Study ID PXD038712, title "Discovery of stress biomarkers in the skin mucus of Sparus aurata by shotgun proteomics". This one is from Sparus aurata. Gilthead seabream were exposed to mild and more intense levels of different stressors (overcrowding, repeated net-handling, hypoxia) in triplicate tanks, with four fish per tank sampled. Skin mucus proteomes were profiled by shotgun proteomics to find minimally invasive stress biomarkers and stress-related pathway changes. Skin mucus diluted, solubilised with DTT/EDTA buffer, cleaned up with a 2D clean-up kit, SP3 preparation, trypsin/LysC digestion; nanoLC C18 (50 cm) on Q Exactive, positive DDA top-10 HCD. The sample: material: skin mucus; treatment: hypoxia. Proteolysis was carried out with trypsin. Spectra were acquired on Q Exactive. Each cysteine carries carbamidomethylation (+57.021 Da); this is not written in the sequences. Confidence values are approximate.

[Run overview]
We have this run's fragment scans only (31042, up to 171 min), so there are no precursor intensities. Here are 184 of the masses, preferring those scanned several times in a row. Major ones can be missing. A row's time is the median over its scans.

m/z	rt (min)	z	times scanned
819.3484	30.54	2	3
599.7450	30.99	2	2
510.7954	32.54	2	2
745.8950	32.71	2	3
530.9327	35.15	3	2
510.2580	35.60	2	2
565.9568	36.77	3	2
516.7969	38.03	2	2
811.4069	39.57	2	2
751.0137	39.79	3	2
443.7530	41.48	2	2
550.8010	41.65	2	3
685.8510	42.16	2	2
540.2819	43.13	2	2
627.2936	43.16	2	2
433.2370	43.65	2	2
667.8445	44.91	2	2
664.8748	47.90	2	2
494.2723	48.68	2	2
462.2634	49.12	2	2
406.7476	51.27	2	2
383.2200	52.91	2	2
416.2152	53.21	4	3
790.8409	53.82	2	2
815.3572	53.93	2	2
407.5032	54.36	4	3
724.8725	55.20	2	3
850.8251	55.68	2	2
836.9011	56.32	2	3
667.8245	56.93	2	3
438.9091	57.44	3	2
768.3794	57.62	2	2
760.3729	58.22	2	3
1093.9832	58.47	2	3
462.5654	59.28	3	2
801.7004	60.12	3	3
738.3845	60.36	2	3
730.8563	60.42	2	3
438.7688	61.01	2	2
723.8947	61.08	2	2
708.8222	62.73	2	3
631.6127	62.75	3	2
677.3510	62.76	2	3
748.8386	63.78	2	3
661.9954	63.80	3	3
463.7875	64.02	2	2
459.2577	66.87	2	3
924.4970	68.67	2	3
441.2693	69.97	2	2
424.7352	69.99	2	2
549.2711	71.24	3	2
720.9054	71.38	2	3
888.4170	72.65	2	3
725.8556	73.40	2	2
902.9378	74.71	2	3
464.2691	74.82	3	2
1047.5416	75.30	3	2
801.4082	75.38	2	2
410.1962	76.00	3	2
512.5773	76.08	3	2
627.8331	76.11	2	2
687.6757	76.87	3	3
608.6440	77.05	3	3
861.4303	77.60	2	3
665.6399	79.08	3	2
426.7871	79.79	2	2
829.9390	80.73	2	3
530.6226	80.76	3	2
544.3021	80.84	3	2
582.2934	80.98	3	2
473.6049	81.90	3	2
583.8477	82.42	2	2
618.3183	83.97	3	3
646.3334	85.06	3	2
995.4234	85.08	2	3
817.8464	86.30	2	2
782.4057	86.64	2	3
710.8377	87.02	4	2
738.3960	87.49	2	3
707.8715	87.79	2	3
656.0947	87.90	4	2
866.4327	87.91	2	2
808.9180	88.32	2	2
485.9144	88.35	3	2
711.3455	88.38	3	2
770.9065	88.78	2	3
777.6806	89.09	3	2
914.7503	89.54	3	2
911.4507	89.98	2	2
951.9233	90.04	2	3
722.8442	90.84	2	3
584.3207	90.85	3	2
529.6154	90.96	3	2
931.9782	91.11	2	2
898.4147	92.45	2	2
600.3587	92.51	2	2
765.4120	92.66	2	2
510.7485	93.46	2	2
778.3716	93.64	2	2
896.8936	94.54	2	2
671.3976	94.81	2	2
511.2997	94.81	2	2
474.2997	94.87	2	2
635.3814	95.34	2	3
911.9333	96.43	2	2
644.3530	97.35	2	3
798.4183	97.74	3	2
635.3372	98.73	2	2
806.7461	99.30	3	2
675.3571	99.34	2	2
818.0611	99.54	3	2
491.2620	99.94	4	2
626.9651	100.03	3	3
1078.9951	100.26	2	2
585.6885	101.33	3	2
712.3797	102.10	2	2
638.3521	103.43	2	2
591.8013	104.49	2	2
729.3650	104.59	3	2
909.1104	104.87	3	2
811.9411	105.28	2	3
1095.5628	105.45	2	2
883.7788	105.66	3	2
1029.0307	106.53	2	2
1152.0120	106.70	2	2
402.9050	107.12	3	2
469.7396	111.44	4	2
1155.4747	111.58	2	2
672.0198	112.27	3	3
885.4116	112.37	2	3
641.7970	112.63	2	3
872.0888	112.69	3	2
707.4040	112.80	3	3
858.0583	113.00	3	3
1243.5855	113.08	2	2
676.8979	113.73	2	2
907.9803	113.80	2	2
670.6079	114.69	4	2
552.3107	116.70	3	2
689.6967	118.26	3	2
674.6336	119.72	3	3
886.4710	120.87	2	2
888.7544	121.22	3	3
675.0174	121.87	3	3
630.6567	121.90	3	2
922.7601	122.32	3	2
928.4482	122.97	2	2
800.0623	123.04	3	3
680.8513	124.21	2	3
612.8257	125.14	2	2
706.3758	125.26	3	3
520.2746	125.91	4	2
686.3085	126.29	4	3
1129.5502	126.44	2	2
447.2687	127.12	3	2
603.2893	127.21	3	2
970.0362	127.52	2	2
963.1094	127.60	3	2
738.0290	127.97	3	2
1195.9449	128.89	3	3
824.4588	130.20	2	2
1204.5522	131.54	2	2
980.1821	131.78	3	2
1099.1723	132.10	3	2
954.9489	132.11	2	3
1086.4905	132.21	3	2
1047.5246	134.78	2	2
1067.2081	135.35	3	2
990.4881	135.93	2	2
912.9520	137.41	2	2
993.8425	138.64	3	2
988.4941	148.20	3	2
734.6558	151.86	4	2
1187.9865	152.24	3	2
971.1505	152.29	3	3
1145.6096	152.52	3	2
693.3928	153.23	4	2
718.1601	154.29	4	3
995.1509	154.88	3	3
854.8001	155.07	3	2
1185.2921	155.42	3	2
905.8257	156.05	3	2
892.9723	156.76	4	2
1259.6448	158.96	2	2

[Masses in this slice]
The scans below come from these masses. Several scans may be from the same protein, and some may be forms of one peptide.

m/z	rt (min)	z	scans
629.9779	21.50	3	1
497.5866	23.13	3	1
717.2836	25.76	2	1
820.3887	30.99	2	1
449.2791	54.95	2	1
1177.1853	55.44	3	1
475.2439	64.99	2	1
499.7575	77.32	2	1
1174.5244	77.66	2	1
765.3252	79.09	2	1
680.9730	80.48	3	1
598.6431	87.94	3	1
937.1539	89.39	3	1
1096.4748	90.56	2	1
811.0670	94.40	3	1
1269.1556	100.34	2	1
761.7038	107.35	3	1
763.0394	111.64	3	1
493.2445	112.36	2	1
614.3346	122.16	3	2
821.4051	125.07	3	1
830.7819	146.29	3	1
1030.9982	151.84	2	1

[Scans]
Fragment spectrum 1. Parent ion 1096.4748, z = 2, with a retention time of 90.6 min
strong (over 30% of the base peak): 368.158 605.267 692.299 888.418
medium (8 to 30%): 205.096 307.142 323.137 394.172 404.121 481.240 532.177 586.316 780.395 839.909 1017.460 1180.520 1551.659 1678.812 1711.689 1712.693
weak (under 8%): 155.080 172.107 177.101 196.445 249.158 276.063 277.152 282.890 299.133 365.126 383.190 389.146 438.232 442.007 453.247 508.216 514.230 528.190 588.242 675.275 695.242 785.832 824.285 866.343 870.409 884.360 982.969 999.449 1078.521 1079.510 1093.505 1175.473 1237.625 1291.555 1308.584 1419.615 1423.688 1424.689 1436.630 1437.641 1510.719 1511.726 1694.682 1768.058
Interpreted peaks: y2 +CK (307.14), y3 +S (394.17), y4 +N (508.22), y5 +P (605.27), y6 +S (692.30), y8 +PV (888.42), y9 +E (1017.46), y10 +Y (1180.52), y11 +Q (1308.58), y12 +Q (1436.63), y13 +D (1551.66), y14 +C (1711.69), b2 +GF (205.10), b3 +Y (368.16), b4 +I (481.24), b7 +CDQ (884.36), b9 +QY (1175.47), y5-NH3 (588.24), y6-NH3 (675.28), y8-H2O (870.41), y9-H2O (999.45), y11-NH3 (1291.56), y12-NH3 (1419.62), y14-NH3 (1694.68), b7-H2O (866.34), a2 (177.10), a4 (453.25), int. YI-CO (249.16), int. CD (276.06), int. YI (277.15), int. SPN (299.13), int. ICD (389.15), int. CDQ (404.12), int. CDQQ (532.18), y12 isotope (1437.64), y14 isotope (1712.69)
Peptide candidates:
1. GFYICDQQYEPVSPNSCK (very strong, 99%)

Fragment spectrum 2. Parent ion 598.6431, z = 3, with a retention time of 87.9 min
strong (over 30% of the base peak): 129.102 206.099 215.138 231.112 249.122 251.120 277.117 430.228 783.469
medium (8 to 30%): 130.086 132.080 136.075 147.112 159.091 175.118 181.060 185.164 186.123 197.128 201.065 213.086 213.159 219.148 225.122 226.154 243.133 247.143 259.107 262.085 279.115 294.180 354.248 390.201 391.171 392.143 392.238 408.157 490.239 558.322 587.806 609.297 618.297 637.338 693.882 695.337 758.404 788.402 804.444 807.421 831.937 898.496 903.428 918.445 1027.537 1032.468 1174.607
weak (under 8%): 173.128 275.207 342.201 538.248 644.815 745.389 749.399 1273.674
Interpreted peaks: y1 +K (147.11), y4 +PGE (430.23), y5 +K (558.32), y7 +PK (783.47), y7^2 (392.24), y8 +D (898.50), y9 +E (1027.54), y10 +F (1174.61), y10^2 (587.81), y11 +V (1273.67), y11^2 (637.34), y12^2 +I (693.88), y13^2 +E (758.40), y14^2 +F (831.94), b2 +MF (279.12), b3 +E (408.16), y1-H2O (129.10), y1-NH3 (130.09), y13-H2O^2 (749.40), a2 (251.12), int. EIV (342.20), int. PKK (354.25), int. FEI (390.20), int. FED (392.14)
Peptide candidates:
1. MFEIVFEDPKKPGEK (very strong, 99%)

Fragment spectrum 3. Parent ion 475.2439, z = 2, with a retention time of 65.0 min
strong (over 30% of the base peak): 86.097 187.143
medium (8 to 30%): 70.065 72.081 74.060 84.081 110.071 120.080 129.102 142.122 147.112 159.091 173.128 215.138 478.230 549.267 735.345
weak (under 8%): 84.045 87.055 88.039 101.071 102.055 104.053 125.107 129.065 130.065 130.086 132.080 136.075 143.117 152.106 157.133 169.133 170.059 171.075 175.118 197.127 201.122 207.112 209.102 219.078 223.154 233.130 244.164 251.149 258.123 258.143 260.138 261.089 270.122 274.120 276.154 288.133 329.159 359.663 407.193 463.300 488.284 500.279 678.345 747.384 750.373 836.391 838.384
Interpreted peaks: y1 +K (147.11), y2 +E (276.15), y3 +M (407.19), y4 +A (478.23), y5 +A (549.27), y6 +W (735.35), y7 +T (836.39), b2 +LT (215.14), y1-H2O (129.10), y1-NH3 (130.09), y2-H2O (258.14), y6-NH3^2 (359.66), b2-H2O (197.13), a2 (187.14), int. WA (258.12), int. TW-CO (260.14), int. ME (261.09), int. TW-H2O (270.12), int. AAM (274.12), int. TW (288.13), int. WAA (329.16), imm T (74.06), imm E-H2O (84.05), imm K-NH3 (84.08), imm L/I (86.10), imm E (102.06), imm M (104.05), imm W (159.09)
Peptide candidates:
1. LTWAAMEK (very strong, 99%)

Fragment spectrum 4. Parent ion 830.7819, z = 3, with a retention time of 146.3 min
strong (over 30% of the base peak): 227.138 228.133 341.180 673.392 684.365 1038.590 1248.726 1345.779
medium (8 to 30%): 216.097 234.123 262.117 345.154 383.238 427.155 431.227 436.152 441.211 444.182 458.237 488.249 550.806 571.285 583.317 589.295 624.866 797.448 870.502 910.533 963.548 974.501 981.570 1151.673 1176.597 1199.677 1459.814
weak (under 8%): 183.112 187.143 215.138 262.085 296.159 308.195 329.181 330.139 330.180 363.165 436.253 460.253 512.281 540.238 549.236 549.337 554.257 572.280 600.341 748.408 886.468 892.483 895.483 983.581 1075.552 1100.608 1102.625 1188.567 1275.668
Interpreted peaks: y3 +HVK (383.24), y4 +E (512.28), y5 +A (583.32), y6 +T (684.37), y7 +L (797.45), y8 +L (910.53), y9 +A (981.57), y10 +G (1038.59), y11 +L (1151.67), y12 +P (1248.73), y12^2 (624.87), y13 +P (1345.78), y13^2 (673.39), y14 +N (1459.81), b2 +[+42.0106]-AL (227.14), b3 +N (341.18), b4 +F (488.25), b5 +T (589.30), y17-NH3^2 (886.47), b5-H2O (571.29), a4 (460.25), int. TI-CO (187.14), int. TI (215.14), int. NT (216.10), int. LN (228.13), int. NF-CO (234.12), int. NF (262.12), int. PPL (308.20), int. TIN (329.18), int. NTN (330.14), int. NFT-H2O (345.15), int. NFT (363.17), int. PPLGA (436.25), int. NTNN (444.18), int. PPLGAL (549.34)
Peptide candidates:
1. [+42.0106]-ALNFTINTNNPPLGALLTAEHVK (very strong, 99%)

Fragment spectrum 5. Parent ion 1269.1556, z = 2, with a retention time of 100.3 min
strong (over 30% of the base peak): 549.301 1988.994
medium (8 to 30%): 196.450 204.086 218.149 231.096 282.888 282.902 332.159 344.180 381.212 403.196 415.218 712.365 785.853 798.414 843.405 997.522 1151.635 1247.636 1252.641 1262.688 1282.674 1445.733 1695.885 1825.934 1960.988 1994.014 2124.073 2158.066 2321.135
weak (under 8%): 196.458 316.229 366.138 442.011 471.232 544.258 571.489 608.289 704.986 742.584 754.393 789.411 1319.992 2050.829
Interpreted peaks: y2 +AK (218.15), y3 +Y (381.21), y5 +PA (549.30), y6 +Y (712.37), y7 +M (843.41), y18 (1994.01), y18^2 (997.52), b2 +TE (231.10), b3 +L (344.18), b4 +A (415.22), b5 +E (544.26), b7 +PI (754.39), b15^2 (798.41), b17 +VM (1825.93), b18 +Y (1988.99), b15-H2O^2 (789.41), a18 (1960.99), int. YPA (332.16), int. PAYA (403.20)
Peptide candidates:
1. TELAEPIAVRPTSETVMYPAYAK (very strong, 99%)

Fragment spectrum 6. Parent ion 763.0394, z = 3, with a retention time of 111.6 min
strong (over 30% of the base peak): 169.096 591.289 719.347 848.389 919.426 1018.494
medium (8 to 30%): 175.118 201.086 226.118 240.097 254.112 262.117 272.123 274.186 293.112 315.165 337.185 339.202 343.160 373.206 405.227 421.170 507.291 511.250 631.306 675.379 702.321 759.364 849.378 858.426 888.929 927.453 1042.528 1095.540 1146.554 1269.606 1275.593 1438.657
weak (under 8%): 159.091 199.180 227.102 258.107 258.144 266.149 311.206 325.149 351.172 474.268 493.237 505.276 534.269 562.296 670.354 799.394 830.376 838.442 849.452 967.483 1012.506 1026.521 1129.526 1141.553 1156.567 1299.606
Interpreted peaks: y1 +R (175.12), y2 +V (274.19), y3 +M (405.23), y4 +E (534.27), y5 +G (591.29), y6 +Q (719.35), y7 +E (848.39), y8 +A (919.43), y9 +V (1018.49), y10 +Q (1146.55), y11 +E (1275.59), y12 +Y (1438.66), y16^2 (888.93), b3 +SSP (272.12), b4 +A (343.16), b6 +PA (511.25), b11 (1012.51), b12 +E (1141.55), b13 +Q (1269.61), y6-NH3 (702.32), y6-H2O^2 (351.17), y7-H2O (830.38), y10-NH3 (1129.53), b3-H2O (254.11), b4-H2O (325.15), b6-H2O (493.24), a4 (315.17), int. PA (169.10), int. AE (201.09), int. PAG (226.12), int. EQ-H2O (240.10), int. EQ (258.11), int. PAP (266.15), int. YE (293.11), int. PAPA (337.19), int. PAGL (339.20), int. YEQ (421.17), int. PAPAPA (505.28), int. PAPAGL (507.29), int. PAGLYE (631.31)
Peptide candidates:
1. SSPAPAPAGLYEQVAEQGEMVR (very strong, 99%)

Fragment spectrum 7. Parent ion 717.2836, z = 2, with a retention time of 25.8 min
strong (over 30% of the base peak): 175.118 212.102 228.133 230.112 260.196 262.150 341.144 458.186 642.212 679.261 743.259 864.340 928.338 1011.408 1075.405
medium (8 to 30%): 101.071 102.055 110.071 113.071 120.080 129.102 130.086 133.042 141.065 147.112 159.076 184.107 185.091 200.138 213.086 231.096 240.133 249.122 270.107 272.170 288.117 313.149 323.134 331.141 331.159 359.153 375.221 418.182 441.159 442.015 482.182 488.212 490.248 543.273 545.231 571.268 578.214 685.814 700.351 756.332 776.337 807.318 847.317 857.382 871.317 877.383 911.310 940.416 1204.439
Interpreted peaks: y1 +R (175.12), y3 +CM[+15.9949] (482.18), y4 +C (642.21), y5 +T (743.26), y6 +Q (871.32), y7 +G (928.34), y8 +F (1075.41), y9 +E (1204.44), b3 +AGT (230.11), b4 +E (359.15), y3-CH4SO (418.18), y4-CH4SO (578.21), y5-CH4SO (679.26), y6-CH4SO (807.32), y7-CH4SO (864.34), y7-NH3 (911.31), y8-CH4SO (1011.41), b3-H2O (212.10), b4-H2O (341.14), b5-H2O (488.21), b6-H2O (545.23), a2 (101.07), a4 (331.16), int. GTE-H2O (270.11), int. GTE (288.12), imm E (102.06), imm F (120.08), imm C(cam) (133.04)
Peptide candidates:
1. AGTEFGQTCCM[+15.9949]R (very strong, 99%)

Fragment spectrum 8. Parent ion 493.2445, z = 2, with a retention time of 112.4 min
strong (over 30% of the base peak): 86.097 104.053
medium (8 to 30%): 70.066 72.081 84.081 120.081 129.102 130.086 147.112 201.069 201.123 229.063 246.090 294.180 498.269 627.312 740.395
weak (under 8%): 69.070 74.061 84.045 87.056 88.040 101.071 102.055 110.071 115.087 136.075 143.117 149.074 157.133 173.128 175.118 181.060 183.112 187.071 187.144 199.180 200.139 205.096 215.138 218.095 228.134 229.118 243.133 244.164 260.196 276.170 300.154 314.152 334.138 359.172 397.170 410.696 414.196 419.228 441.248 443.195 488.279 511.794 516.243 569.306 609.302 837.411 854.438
Interpreted peaks: y1 +K (147.11), y2 +F (294.18), y3 +F (441.25), y4 +G (498.27), y5 +E (627.31), y6 +L (740.40), y7 +N (854.44), b2 +MN (246.09), b3 +L (359.17), y1-H2O (129.10), y1-NH3 (130.09), y2-H2O (276.17), y5-H2O (609.30), y7-NH3 (837.41), b2-NH3 (229.06), a2 (218.10), int. EG (187.07), int. NL-CO (200.14), int. GF (205.10), int. LE-CO (215.14), int. NL (228.13), int. LE (243.13), int. LEG (300.15), int. EGF (334.14), int. NLEG (414.20), imm E-H2O (84.05), imm K-NH3 (84.08), imm L/I (86.10), imm N (87.06), imm E (102.06), imm M (104.05), imm F (120.08)
Peptide candidates:
1. MNLEGFFK (very strong, 99%)

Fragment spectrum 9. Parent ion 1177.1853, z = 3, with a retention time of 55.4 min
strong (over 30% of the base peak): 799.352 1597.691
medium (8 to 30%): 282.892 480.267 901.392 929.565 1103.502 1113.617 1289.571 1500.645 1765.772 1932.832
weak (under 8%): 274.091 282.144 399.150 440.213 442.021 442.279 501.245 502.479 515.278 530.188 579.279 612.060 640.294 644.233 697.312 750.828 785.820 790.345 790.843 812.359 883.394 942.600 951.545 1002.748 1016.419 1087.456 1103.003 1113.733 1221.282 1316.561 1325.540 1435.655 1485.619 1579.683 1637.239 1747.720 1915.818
Interpreted peaks: y4 (480.27), y5 +C (640.29), y8 +SSS (901.39), y9 +D (1016.42), y10 +A (1087.46), y12 +TQ (1316.56), y14 +PS (1500.65), y14^2 (750.83), y15 +P (1597.69), y15^2 (799.35), y17 +PA (1765.77), y17^2 (883.39), y22^2 (1103.00), b12 (1325.54), b19 (1932.83), y15-H2O (1579.68), y15-H2O^2 (790.35), y15-NH3^2 (790.84), b4-NH3 (399.15), b5-NH3 (530.19), b6-H2O (644.23), b17-NH3 (1747.72), b19-NH3 (1915.82), int. SPP (282.14), int. PPSSA (440.21), y22^2 isotope (1103.50)
Peptide candidates:
1. QETGMDYKPGMSPPSSAPAPPSTQADSSSCPHAR (strong, 90%)

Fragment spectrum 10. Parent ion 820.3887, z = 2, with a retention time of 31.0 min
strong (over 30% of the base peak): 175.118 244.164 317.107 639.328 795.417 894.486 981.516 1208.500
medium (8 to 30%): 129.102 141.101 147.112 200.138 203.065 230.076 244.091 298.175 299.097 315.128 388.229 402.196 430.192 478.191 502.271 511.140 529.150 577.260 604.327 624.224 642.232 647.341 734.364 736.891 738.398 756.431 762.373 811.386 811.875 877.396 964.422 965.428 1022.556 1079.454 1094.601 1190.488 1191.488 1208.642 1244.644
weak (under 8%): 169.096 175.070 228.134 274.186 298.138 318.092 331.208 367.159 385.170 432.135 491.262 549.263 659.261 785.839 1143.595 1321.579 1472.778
Interpreted peaks: y1 +R (175.12), y2 +V (274.19), y3 +N (388.23), y4 +N (502.27), y5 +H (639.33), y6 +V (738.40), y7 +G (795.42), y8 +V (894.49), y9 +S (981.52), y9^2 (491.26), y10 +L (1094.60), y11 +N (1208.64), y14^2 +GSD (734.36), b3 +GDG (230.08), b4 +S (317.11), b5 +D (432.14), b7 +NL (659.26), b4-H2O (299.10), b6-NH3 (529.15), b7-NH3 (642.23), precursor-H2O^2 (811.39), precursor-NH3^2 (811.88), int. SD-CO (175.07), int. NL-CO (200.14), int. SD (203.07), int. NL (228.13), int. SDNL (430.19)
Peptide candidates:
1. GDGSDNLSVGVHNNVR (strong, 90%)

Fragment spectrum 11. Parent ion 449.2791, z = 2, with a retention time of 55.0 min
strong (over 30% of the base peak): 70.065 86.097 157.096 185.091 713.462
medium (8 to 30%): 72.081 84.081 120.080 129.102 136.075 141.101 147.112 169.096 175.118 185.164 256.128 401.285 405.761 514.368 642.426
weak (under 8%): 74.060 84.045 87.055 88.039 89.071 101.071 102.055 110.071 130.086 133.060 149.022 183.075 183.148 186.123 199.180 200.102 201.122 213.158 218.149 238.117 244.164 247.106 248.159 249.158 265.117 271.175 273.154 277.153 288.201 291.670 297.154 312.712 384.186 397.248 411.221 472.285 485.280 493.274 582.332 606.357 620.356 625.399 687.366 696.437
Interpreted peaks: y1 +R (175.12), y2 +L (288.20), y3 +I (401.29), y4 +I (514.37), y5 +Q (642.43), y6 +A (713.46), y7^2 +P (405.76), b2 +SP (185.09), b3 +A (256.13), b4 +Q (384.19), y2-NH3 (271.18), y5-NH3 (625.40), y6-NH3 (696.44), y7-NH3^2 (397.25), b3-H2O (238.12), a2 (157.10), int. PA-CO (141.10), int. PA (169.10), int. AQ (200.10), int. PAQ (297.15), imm P (70.07), imm Q-NH3 (84.05), imm L/I (86.10), imm Q (101.07)
Peptide candidates:
1. SPAQIILR (very strong, 99%)

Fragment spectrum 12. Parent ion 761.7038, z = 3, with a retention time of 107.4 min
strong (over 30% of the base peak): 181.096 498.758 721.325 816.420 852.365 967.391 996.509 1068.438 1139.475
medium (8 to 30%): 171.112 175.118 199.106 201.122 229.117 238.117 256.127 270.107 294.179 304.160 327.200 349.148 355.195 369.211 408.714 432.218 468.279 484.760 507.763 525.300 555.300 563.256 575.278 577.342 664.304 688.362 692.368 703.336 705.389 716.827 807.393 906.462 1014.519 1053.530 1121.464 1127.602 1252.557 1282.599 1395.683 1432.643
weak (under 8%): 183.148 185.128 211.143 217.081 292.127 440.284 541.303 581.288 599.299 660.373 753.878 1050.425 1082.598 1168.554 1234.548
Interpreted peaks: y1 +R (175.12), y2 +E (304.16), y3 +Q (432.22), y4 +M (563.26), y5 +T (664.30), y6 +G (721.33), b2 +IP (211.14), b4 +SA (369.21), b5 +V (468.28), b6 +G (525.30), b7 +Y (688.36), b8 +Q (816.42), b10 +PT (1014.52), b11 +L (1127.60), b10-H2O (996.51), a2 (183.15), a5 (440.28), int. PSA-H2O (238.12), int. PSA (256.13), int. GYQ (349.15), int. PSAV (355.20), int. PSAVGY (575.28), int. PTLATD (599.30)
Peptide candidates:
1. IPSAVGYQPTLATDM[+15.9949]GTMQER selected as M+1 (strong, 90%)

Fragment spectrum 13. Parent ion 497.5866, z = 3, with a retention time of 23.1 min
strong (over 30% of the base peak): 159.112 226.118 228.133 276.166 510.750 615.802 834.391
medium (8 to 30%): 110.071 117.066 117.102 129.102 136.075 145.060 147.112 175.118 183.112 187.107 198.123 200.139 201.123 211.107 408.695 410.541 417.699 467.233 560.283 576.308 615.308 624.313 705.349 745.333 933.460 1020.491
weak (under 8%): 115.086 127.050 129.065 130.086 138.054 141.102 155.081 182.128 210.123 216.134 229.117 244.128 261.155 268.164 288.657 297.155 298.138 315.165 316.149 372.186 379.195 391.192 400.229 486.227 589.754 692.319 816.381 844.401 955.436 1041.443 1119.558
Interpreted peaks: y1 +R (175.12), y2 +T (276.17), y3 +D (391.19), y5 +GK (576.31), y5^2 (288.66), y6 +E (705.35), y7 +E (834.39), y7^2 (417.70), y8 +V (933.46), y8^2 (467.23), y9 +S (1020.49), y9^2 (510.75), y10 +V (1119.56), y10^2 (560.28), y11^2 +Q (624.31), b2 +GS (145.06), b3 +V (244.13), b4 +Q (372.19), y7-H2O (816.38), y7-H2O^2 (408.70), y11-H2O^2 (615.31), y11-NH3^2 (615.80), b2-H2O (127.05), b3-H2O (226.12), b10-NH3 (955.44), a2 (117.07), a3 (216.13), int. SV-CO (159.11), int. SV (187.11), int. VQ-CO (200.14), int. VE-CO (201.12), int. VE-H2O (211.11), int. VQ (228.13), int. VE (229.12), int. SVQ-H2O (297.16), int. SVE-H2O (298.14), int. SVQ (315.17), int. SVE (316.15)
Peptide candidates:
1. GSVQVSVEEGKDTR (very strong, 99%)

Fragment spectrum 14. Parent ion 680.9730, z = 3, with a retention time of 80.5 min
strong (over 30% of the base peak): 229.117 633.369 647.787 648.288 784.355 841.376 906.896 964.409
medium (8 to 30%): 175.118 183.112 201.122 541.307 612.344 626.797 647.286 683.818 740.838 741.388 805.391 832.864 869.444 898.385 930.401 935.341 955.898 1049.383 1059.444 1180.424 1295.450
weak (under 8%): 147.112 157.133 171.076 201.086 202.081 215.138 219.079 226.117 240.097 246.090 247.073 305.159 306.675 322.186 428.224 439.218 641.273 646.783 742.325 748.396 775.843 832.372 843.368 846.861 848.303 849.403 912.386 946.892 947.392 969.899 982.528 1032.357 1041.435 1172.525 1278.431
Interpreted peaks: y1 +R (175.12), y2 +F (322.19), y5 +PTL (633.37), y6 +D (748.40), y10^2 (626.80), y11^2 +N (683.82), y12^2 +N (740.84), y13^2 +S (784.36), y14^2 +N (841.38), y15^2 +M (906.90), y16^2 +D (964.41), b2 +ID (229.12), y2-NH3 (305.16), y13-NH3^2 (775.84), y14-H2O^2 (832.37), y14-NH3^2 (832.86), y15-NH3^2 (898.39), y16-NH3^2 (955.90), a2 (201.12), int. NS (202.08), int. TL (215.14), int. DM-CO (219.08), int. MN (246.09), int. DM (247.07)
Peptide candidates:
1. IDMNSNNGCMRDPTLFR (very strong, 99%)
Likely co-fragmented peptide: RAAEIAEQLESTTSDYEK [z=3] - y1 (147.11), b4 (428.22), y3 (439.22), b5 (541.31), b6 (612.34), y5 (641.27), b7 (741.39), y6 (742.33), y7 (843.37), b8 (869.44), y8 (930.40), b9 (982.53), y9 (1059.44), y10 (1172.53)

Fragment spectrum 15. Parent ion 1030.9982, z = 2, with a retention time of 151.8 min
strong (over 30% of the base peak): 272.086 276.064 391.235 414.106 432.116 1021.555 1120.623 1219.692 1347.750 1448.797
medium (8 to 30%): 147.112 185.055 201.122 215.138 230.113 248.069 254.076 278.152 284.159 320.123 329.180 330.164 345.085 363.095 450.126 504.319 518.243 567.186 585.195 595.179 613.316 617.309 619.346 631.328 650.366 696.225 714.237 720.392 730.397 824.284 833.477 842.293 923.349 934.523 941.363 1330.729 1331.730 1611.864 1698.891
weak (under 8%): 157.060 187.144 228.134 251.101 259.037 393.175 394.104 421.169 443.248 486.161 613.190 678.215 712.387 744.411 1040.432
Interpreted peaks: y1 +K (147.11), y2 +M (278.15), y3 +L (391.24), y4 +I (504.32), y5 +D (619.35), y6 +T (720.39), y7 +L (833.48), y8 +T (934.52), y9 +S (1021.56), y10 +V (1120.62), y11 +V (1219.69), y12 +Q (1347.75), y13 +T (1448.80), y14 +Y (1611.86), y15 +S (1698.89), b2 +DC (276.06), b3 +S (363.10), b4 +S (450.13), b5 +Y (613.19), b6 +T (714.24), b7 +Q (842.29), b8 +V (941.36), b9 +V (1040.43), y12-NH3 (1330.73), b3-H2O (345.09), b4-H2O (432.12), b5-H2O (595.18), b6-H2O (696.23), b7-H2O (824.28), b8-H2O (923.35), a2 (248.07), a5 (585.20), int. TL-CO (187.14), int. TL (215.14), int. QV (228.13), int. TQ (230.11), int. SY (251.10), int. TQV (329.18), int. LTD (330.16), int. YTQ (393.18), int. LTDI (443.25), y12-NH3 isotope (1331.73)
Peptide candidates:
1. DCSSYTQVVSTLTDILMK (very strong, 99%)

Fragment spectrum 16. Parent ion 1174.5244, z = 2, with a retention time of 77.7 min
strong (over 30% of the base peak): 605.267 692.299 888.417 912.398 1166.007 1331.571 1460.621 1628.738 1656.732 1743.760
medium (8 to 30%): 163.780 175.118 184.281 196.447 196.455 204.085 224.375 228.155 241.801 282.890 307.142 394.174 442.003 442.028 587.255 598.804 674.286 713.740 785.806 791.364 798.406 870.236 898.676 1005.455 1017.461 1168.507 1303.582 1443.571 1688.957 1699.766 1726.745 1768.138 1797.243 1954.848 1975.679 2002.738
Compared with scan 1, this peptide measures about 156.10 Da heavier. Recurring here: that scan's y2, y3, y5, y6, y8 and y9. Moved by the same mass: scan 1's b9 to 1331.57 (b10 here).
Interpreted peaks: y2 +CK (307.14), y3 +S (394.17), y5 +PN (605.27), y6 +S (692.30), y7 +V (791.36), y8 +P (888.42), y9 +E (1017.46), b7 (912.40), b9 +QQ (1168.51), b10 +Y (1331.57), b11 +E (1460.62), b13 +PV (1656.73), b14 +S (1743.76), b16 +PN (1954.85), y5-H2O (587.26), y6-H2O (674.29), b11-NH3 (1443.57), b14-NH3 (1726.75), a10 (1303.58), a13 (1628.74), precursor-NH3^2 (1166.01)
Peptide candidates:
1. RGFYICDQQYEPVSPNSCK (very strong, 99%)

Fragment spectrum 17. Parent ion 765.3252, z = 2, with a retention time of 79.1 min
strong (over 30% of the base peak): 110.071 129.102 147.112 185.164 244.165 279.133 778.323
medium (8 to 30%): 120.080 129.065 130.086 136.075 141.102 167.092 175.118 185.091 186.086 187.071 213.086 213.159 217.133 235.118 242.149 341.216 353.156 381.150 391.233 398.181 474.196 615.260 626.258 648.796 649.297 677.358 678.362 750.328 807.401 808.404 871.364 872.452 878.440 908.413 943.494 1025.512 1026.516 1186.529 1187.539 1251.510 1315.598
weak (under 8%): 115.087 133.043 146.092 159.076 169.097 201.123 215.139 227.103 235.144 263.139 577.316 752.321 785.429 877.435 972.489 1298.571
Interpreted peaks: y2 +PY (279.13), y6 (752.32), b2 +DA (187.07), b4 +GH (381.15), b6 +PH (615.26), b7 +Y (778.32), b11 (1251.51), b11^2 (626.26), a2 (159.08), a4 (353.16), a7 (750.33), int. PHY (398.18), int. PFND (474.20), imm H (110.07), imm F (120.08), imm Y (136.08)
Peptide candidates:
1. DAGHPHYPFNDPY (strong, 90%)

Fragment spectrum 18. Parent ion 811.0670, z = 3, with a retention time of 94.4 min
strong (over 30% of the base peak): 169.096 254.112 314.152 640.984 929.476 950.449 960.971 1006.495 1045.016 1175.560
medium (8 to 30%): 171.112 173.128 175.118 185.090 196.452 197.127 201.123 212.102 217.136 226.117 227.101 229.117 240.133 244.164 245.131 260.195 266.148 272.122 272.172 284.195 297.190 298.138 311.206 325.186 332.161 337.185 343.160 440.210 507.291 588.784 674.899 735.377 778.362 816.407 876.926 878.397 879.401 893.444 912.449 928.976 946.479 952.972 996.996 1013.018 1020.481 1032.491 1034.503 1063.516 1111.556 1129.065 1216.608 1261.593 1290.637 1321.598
Compared with scan 6, the neutral mass is about 144.08 Da heavier. Recurring here: scan 6's b3 and b4. Shifted by that mass, divided by the ion's charge: scan 6's y5 to 735.38 (y6 here), y8 to 1063.52 (y9 here), y10 to 1290.64 (y11 here), y16^2 to 960.97 (y17^2 here).
Interpreted peaks: y6 (735.38), y9 +AEQ (1063.52), y11 +QV (1290.64), y15^2 (876.93), y16^2 +A (912.45), y17^2 +P (960.97), y19^2 +PA (1045.02), y21^2 +PA (1129.07), b3 +SSP (272.12), b4 +A (343.16), b5 +P (440.21), y17-CH4SO^2 (928.98), y19-CH4SO^2 (1013.02), b3-H2O (254.11), int. PAG (226.12), int. APA (240.13), int. PAP (266.15), int. PAPA (337.19), int. PAPAGL (507.29), y17-CH4SO^2 isotope (929.48)
Peptide candidates:
1. SSPAPAPAGLYEQVAEQGEM[+15.9949]VRK (strong, 90%)

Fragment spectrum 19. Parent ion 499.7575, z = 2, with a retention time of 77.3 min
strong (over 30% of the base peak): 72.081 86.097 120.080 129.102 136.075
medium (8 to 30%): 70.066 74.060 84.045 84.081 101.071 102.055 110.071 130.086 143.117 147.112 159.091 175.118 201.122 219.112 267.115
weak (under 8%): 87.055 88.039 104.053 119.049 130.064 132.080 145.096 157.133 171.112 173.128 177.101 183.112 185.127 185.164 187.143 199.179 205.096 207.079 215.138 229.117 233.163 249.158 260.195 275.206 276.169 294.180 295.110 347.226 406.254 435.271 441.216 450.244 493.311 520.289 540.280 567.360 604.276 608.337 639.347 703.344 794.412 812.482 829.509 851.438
Interpreted peaks: y1 +K (147.11), y2 +K (275.21), y4 +AF (493.31), y5 +D (608.34), y6 +W (794.41), y7 +G (851.44), b2 +FG (205.10), y1-H2O (129.10), y1-NH3 (130.09), a2 (177.10), imm K-NH3 (84.08), imm D (88.04), imm F (120.08), imm W (159.09)
Peptide candidates:
1. FGWDAFKK (very strong, 99%)

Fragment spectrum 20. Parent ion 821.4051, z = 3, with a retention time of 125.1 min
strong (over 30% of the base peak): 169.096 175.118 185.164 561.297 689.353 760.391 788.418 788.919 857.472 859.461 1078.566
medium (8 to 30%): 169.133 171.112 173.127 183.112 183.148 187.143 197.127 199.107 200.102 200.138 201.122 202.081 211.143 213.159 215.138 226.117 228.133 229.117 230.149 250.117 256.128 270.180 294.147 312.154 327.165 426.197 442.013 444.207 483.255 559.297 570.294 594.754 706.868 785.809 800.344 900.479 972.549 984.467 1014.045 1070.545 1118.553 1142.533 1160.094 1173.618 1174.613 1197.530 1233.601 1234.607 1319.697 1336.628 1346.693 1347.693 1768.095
Interpreted peaks: y1 +R (175.12), y5 (561.30), y6 +Q (689.35), y7 +A (760.39), y8 +V (859.46), y9 +I (972.55), y11 +SN (1173.62), b3 +SAP (256.13), b4 +A (327.17), b13 (1142.53), a3 (228.13), int. PASTS (444.21)
Peptide candidates:
1. SAPAPASTSSGDLFSNIVAQGETVR (strong, 90%)

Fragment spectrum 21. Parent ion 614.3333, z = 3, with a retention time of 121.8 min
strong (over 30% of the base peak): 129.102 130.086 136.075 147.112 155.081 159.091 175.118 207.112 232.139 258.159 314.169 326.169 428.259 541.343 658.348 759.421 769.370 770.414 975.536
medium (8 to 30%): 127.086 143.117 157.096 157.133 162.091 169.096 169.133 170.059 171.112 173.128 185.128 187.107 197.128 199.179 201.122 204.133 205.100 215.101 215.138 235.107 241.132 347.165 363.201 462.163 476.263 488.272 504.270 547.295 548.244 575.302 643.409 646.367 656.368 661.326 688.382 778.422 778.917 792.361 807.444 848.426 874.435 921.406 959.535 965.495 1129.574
Interpreted peaks: y1 +K (147.11), y4 +ELD (504.27), y5 +A (575.30), y6 +L (688.38), y7 +A (759.42), y9 +TV (959.54), b7 (769.37), y1-H2O (129.10), y1-NH3 (130.09), b2-NH3^2 (127.09), b9-H2O (965.50)
Peptide candidates:
1. RLCGQPGLTVALAELDK (strong, 90%)

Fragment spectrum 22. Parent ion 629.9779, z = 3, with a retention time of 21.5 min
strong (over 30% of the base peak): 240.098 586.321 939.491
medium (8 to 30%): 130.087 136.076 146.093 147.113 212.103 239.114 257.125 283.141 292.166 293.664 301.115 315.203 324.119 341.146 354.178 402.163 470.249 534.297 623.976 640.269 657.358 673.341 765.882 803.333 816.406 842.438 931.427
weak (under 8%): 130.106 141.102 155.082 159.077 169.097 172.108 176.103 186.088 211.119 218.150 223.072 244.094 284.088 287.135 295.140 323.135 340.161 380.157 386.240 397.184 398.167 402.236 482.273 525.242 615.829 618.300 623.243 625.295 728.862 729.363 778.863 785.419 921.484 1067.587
Interpreted peaks: y1 +K (147.11), y2 +A (218.15), y3 +P (315.20), y4 +S (402.24), y6 +PS (586.32), y6^2 (293.66), y7 +A (657.36), y8 +Q (785.42), y9 +G (842.44), y10 +P (939.49), y10^2 (470.25), y11 +K (1067.59), y11^2 (534.30), y12^2 +Y (615.83), y13^2 +D (673.34), y15^2 +GQ (765.88), y16^2 +T (816.41), b2 +QQ (257.13), y1-NH3 (130.09), y10-H2O (921.48), y14-NH3^2 (728.86), b2-H2O (239.11), b2-NH3 (240.10), b3-H2O (340.16), b3-NH3 (341.15), b4-H2O (397.18), b4-NH3 (398.17), b5-H2O (525.24), b6-H2O (640.27), b7-H2O (803.33), b8-H2O (931.43), precursor-H2O^3 (623.98), int. AP-CO (141.10), int. PG (155.08), int. TG (159.08), int. AP (169.10), int. GQ (186.09), int. QD (244.09), int. PGQ (283.14), int. QTG (287.14), int. YK (292.17), int. GQD (301.12), int. PGQA (354.18), int. TGQD (402.16), imm Y (136.08), y14-NH3^2 isotope (729.36)
Peptide candidates:
1. QQTGQDYKPGQAPSSPAK (very strong, 99%)

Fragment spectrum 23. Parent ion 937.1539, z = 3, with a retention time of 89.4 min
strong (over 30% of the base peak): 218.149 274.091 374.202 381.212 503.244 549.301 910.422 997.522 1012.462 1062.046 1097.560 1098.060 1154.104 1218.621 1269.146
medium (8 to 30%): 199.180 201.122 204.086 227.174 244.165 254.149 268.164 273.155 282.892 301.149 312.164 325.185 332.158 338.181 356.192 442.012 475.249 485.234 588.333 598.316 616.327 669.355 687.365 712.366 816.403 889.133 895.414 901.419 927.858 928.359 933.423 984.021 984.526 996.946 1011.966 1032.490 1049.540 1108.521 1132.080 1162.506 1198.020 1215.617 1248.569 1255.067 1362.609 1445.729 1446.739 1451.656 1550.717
Compared with scan 5, the neutral mass is about 272.14 Da heavier. Recurring here: scan 5's y2, y3, y5, y6 and y18^2. Moved by the same mass: that scan's b2 to 503.24 (b5 here), b3 to 616.33 (b6 here), b4 to 687.37 (b7 here), b5 to 816.40 (b8 here).
Interpreted peaks: y2 +AK (218.15), y3 +Y (381.21), y5 +PA (549.30), y6 +Y (712.37), y18^2 (997.52), y19^2 +E (1062.05), y20^2 +A (1097.56), y21^2 +L (1154.10), y22^2 +E (1218.62), y23^2 +T (1269.15), y24^3 +K (889.13), b3 +SGK (273.16), b4 +T (374.20), b5 +E (503.24), b6 +L (616.33), b7 +A (687.37), b8 +E (816.40), b19^2 (984.02), b20^2 +M (1049.54), y2-NH3 (201.12), b4-H2O (356.19), b5-H2O (485.23), b6-H2O (598.32), b7-H2O (669.36), a5 (475.25), a6 (588.33), int. YPA (332.16), b19^2 isotope (984.53), y20^2 isotope (1098.06)
Peptide candidates:
1. SGKTELAEPIAVRPTSETVMYPAYAK (strong, 90%)

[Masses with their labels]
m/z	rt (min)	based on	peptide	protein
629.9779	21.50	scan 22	QQTGQDYKPGQAPSSPAK	EPRS1
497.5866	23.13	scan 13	GSVQVSVEEGKDTR	EPRS1
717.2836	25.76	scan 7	AGTEFGQTCCM[+15.9949]R	EPRS1
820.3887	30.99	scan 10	GDGSDNLSVGVHNNVR	a variant or close relative of Si:ch211-210b2.2 (A0A671TIB5)
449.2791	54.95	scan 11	SPAQIILR	AKR1A1
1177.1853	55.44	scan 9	QETGMDYKPGMSPPSSAPAPPSTQADSSSCPHAR	EPRS1
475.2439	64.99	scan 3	LTWAAMEK	AKR1A1
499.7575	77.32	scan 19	FGWDAFKK	Si:ch211-210b2.2 (A0A671TIB5)
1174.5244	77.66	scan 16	RGFYICDQQYEPVSPNSCK	EPRS1
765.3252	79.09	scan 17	DAGHPHYPFNDPY	AKR1A1
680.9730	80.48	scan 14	IDMNSNNGCMRDPTLFR	EPRS1
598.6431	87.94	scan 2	MFEIVFEDPKKPGEK	EPRS1
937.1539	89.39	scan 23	SGKTELAEPIAVRPTSETVMYPAYAK	EPRS1
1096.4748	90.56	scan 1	GFYICDQQYEPVSPNSCK	EPRS1
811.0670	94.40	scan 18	SSPAPAPAGLYEQVAEQGEM[+15.9949]VRK	EPRS1
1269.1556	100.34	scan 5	TELAEPIAVRPTSETVMYPAYAK	EPRS1
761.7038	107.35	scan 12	IPSAVGYQPTLATDM[+15.9949]GTMQER selected as M+1	ATP5F1B
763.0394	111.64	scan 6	SSPAPAPAGLYEQVAEQGEMVR	EPRS1
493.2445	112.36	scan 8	MNLEGFFK	Si:ch211-210b2.2 (A0A671TIB5)
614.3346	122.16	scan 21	RLCGQPGLTVALAELDK	EPRS1
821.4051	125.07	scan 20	SAPAPASTSSGDLFSNIVAQGETVR	EPRS1
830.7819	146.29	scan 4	[+42.0106]-ALNFTINTNNPPLGALLTAEHVK	EPRS1
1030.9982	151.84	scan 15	DCSSYTQVVSTLTDILMK	Si:ch211-210b2.2 (A0A671TIB5)

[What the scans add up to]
- Scans 1, 2, 4, 5, 6, 7, 9, 13, 14, 16, 18, 20, 21, 22 and 23: 15 peptides of Bifunctional glutamate/proline--tRNA ligase (EPRS1, A0A671YUF6). These scans cover residues 2-38, 87-103, 326-337, 340-356, 680-698, 750-774, 802-835, 983-1005, 1032-1049, 1270-1295 and 1414-1428 of its 1675 residues.
- Scans 3, 11 and 17: 3 peptides of alcohol dehydrogenase (NADP(+)) (AKR1A1, A0A671UXD9). These scans cover residues 176-183, 278-285 and 347-359 of its 359 residues.
- Scans 8, 10, 15 and 19: 4 peptides of Si:ch211-210b2.2 (LOC115569421, A0A671TIB5) or of its close relatives.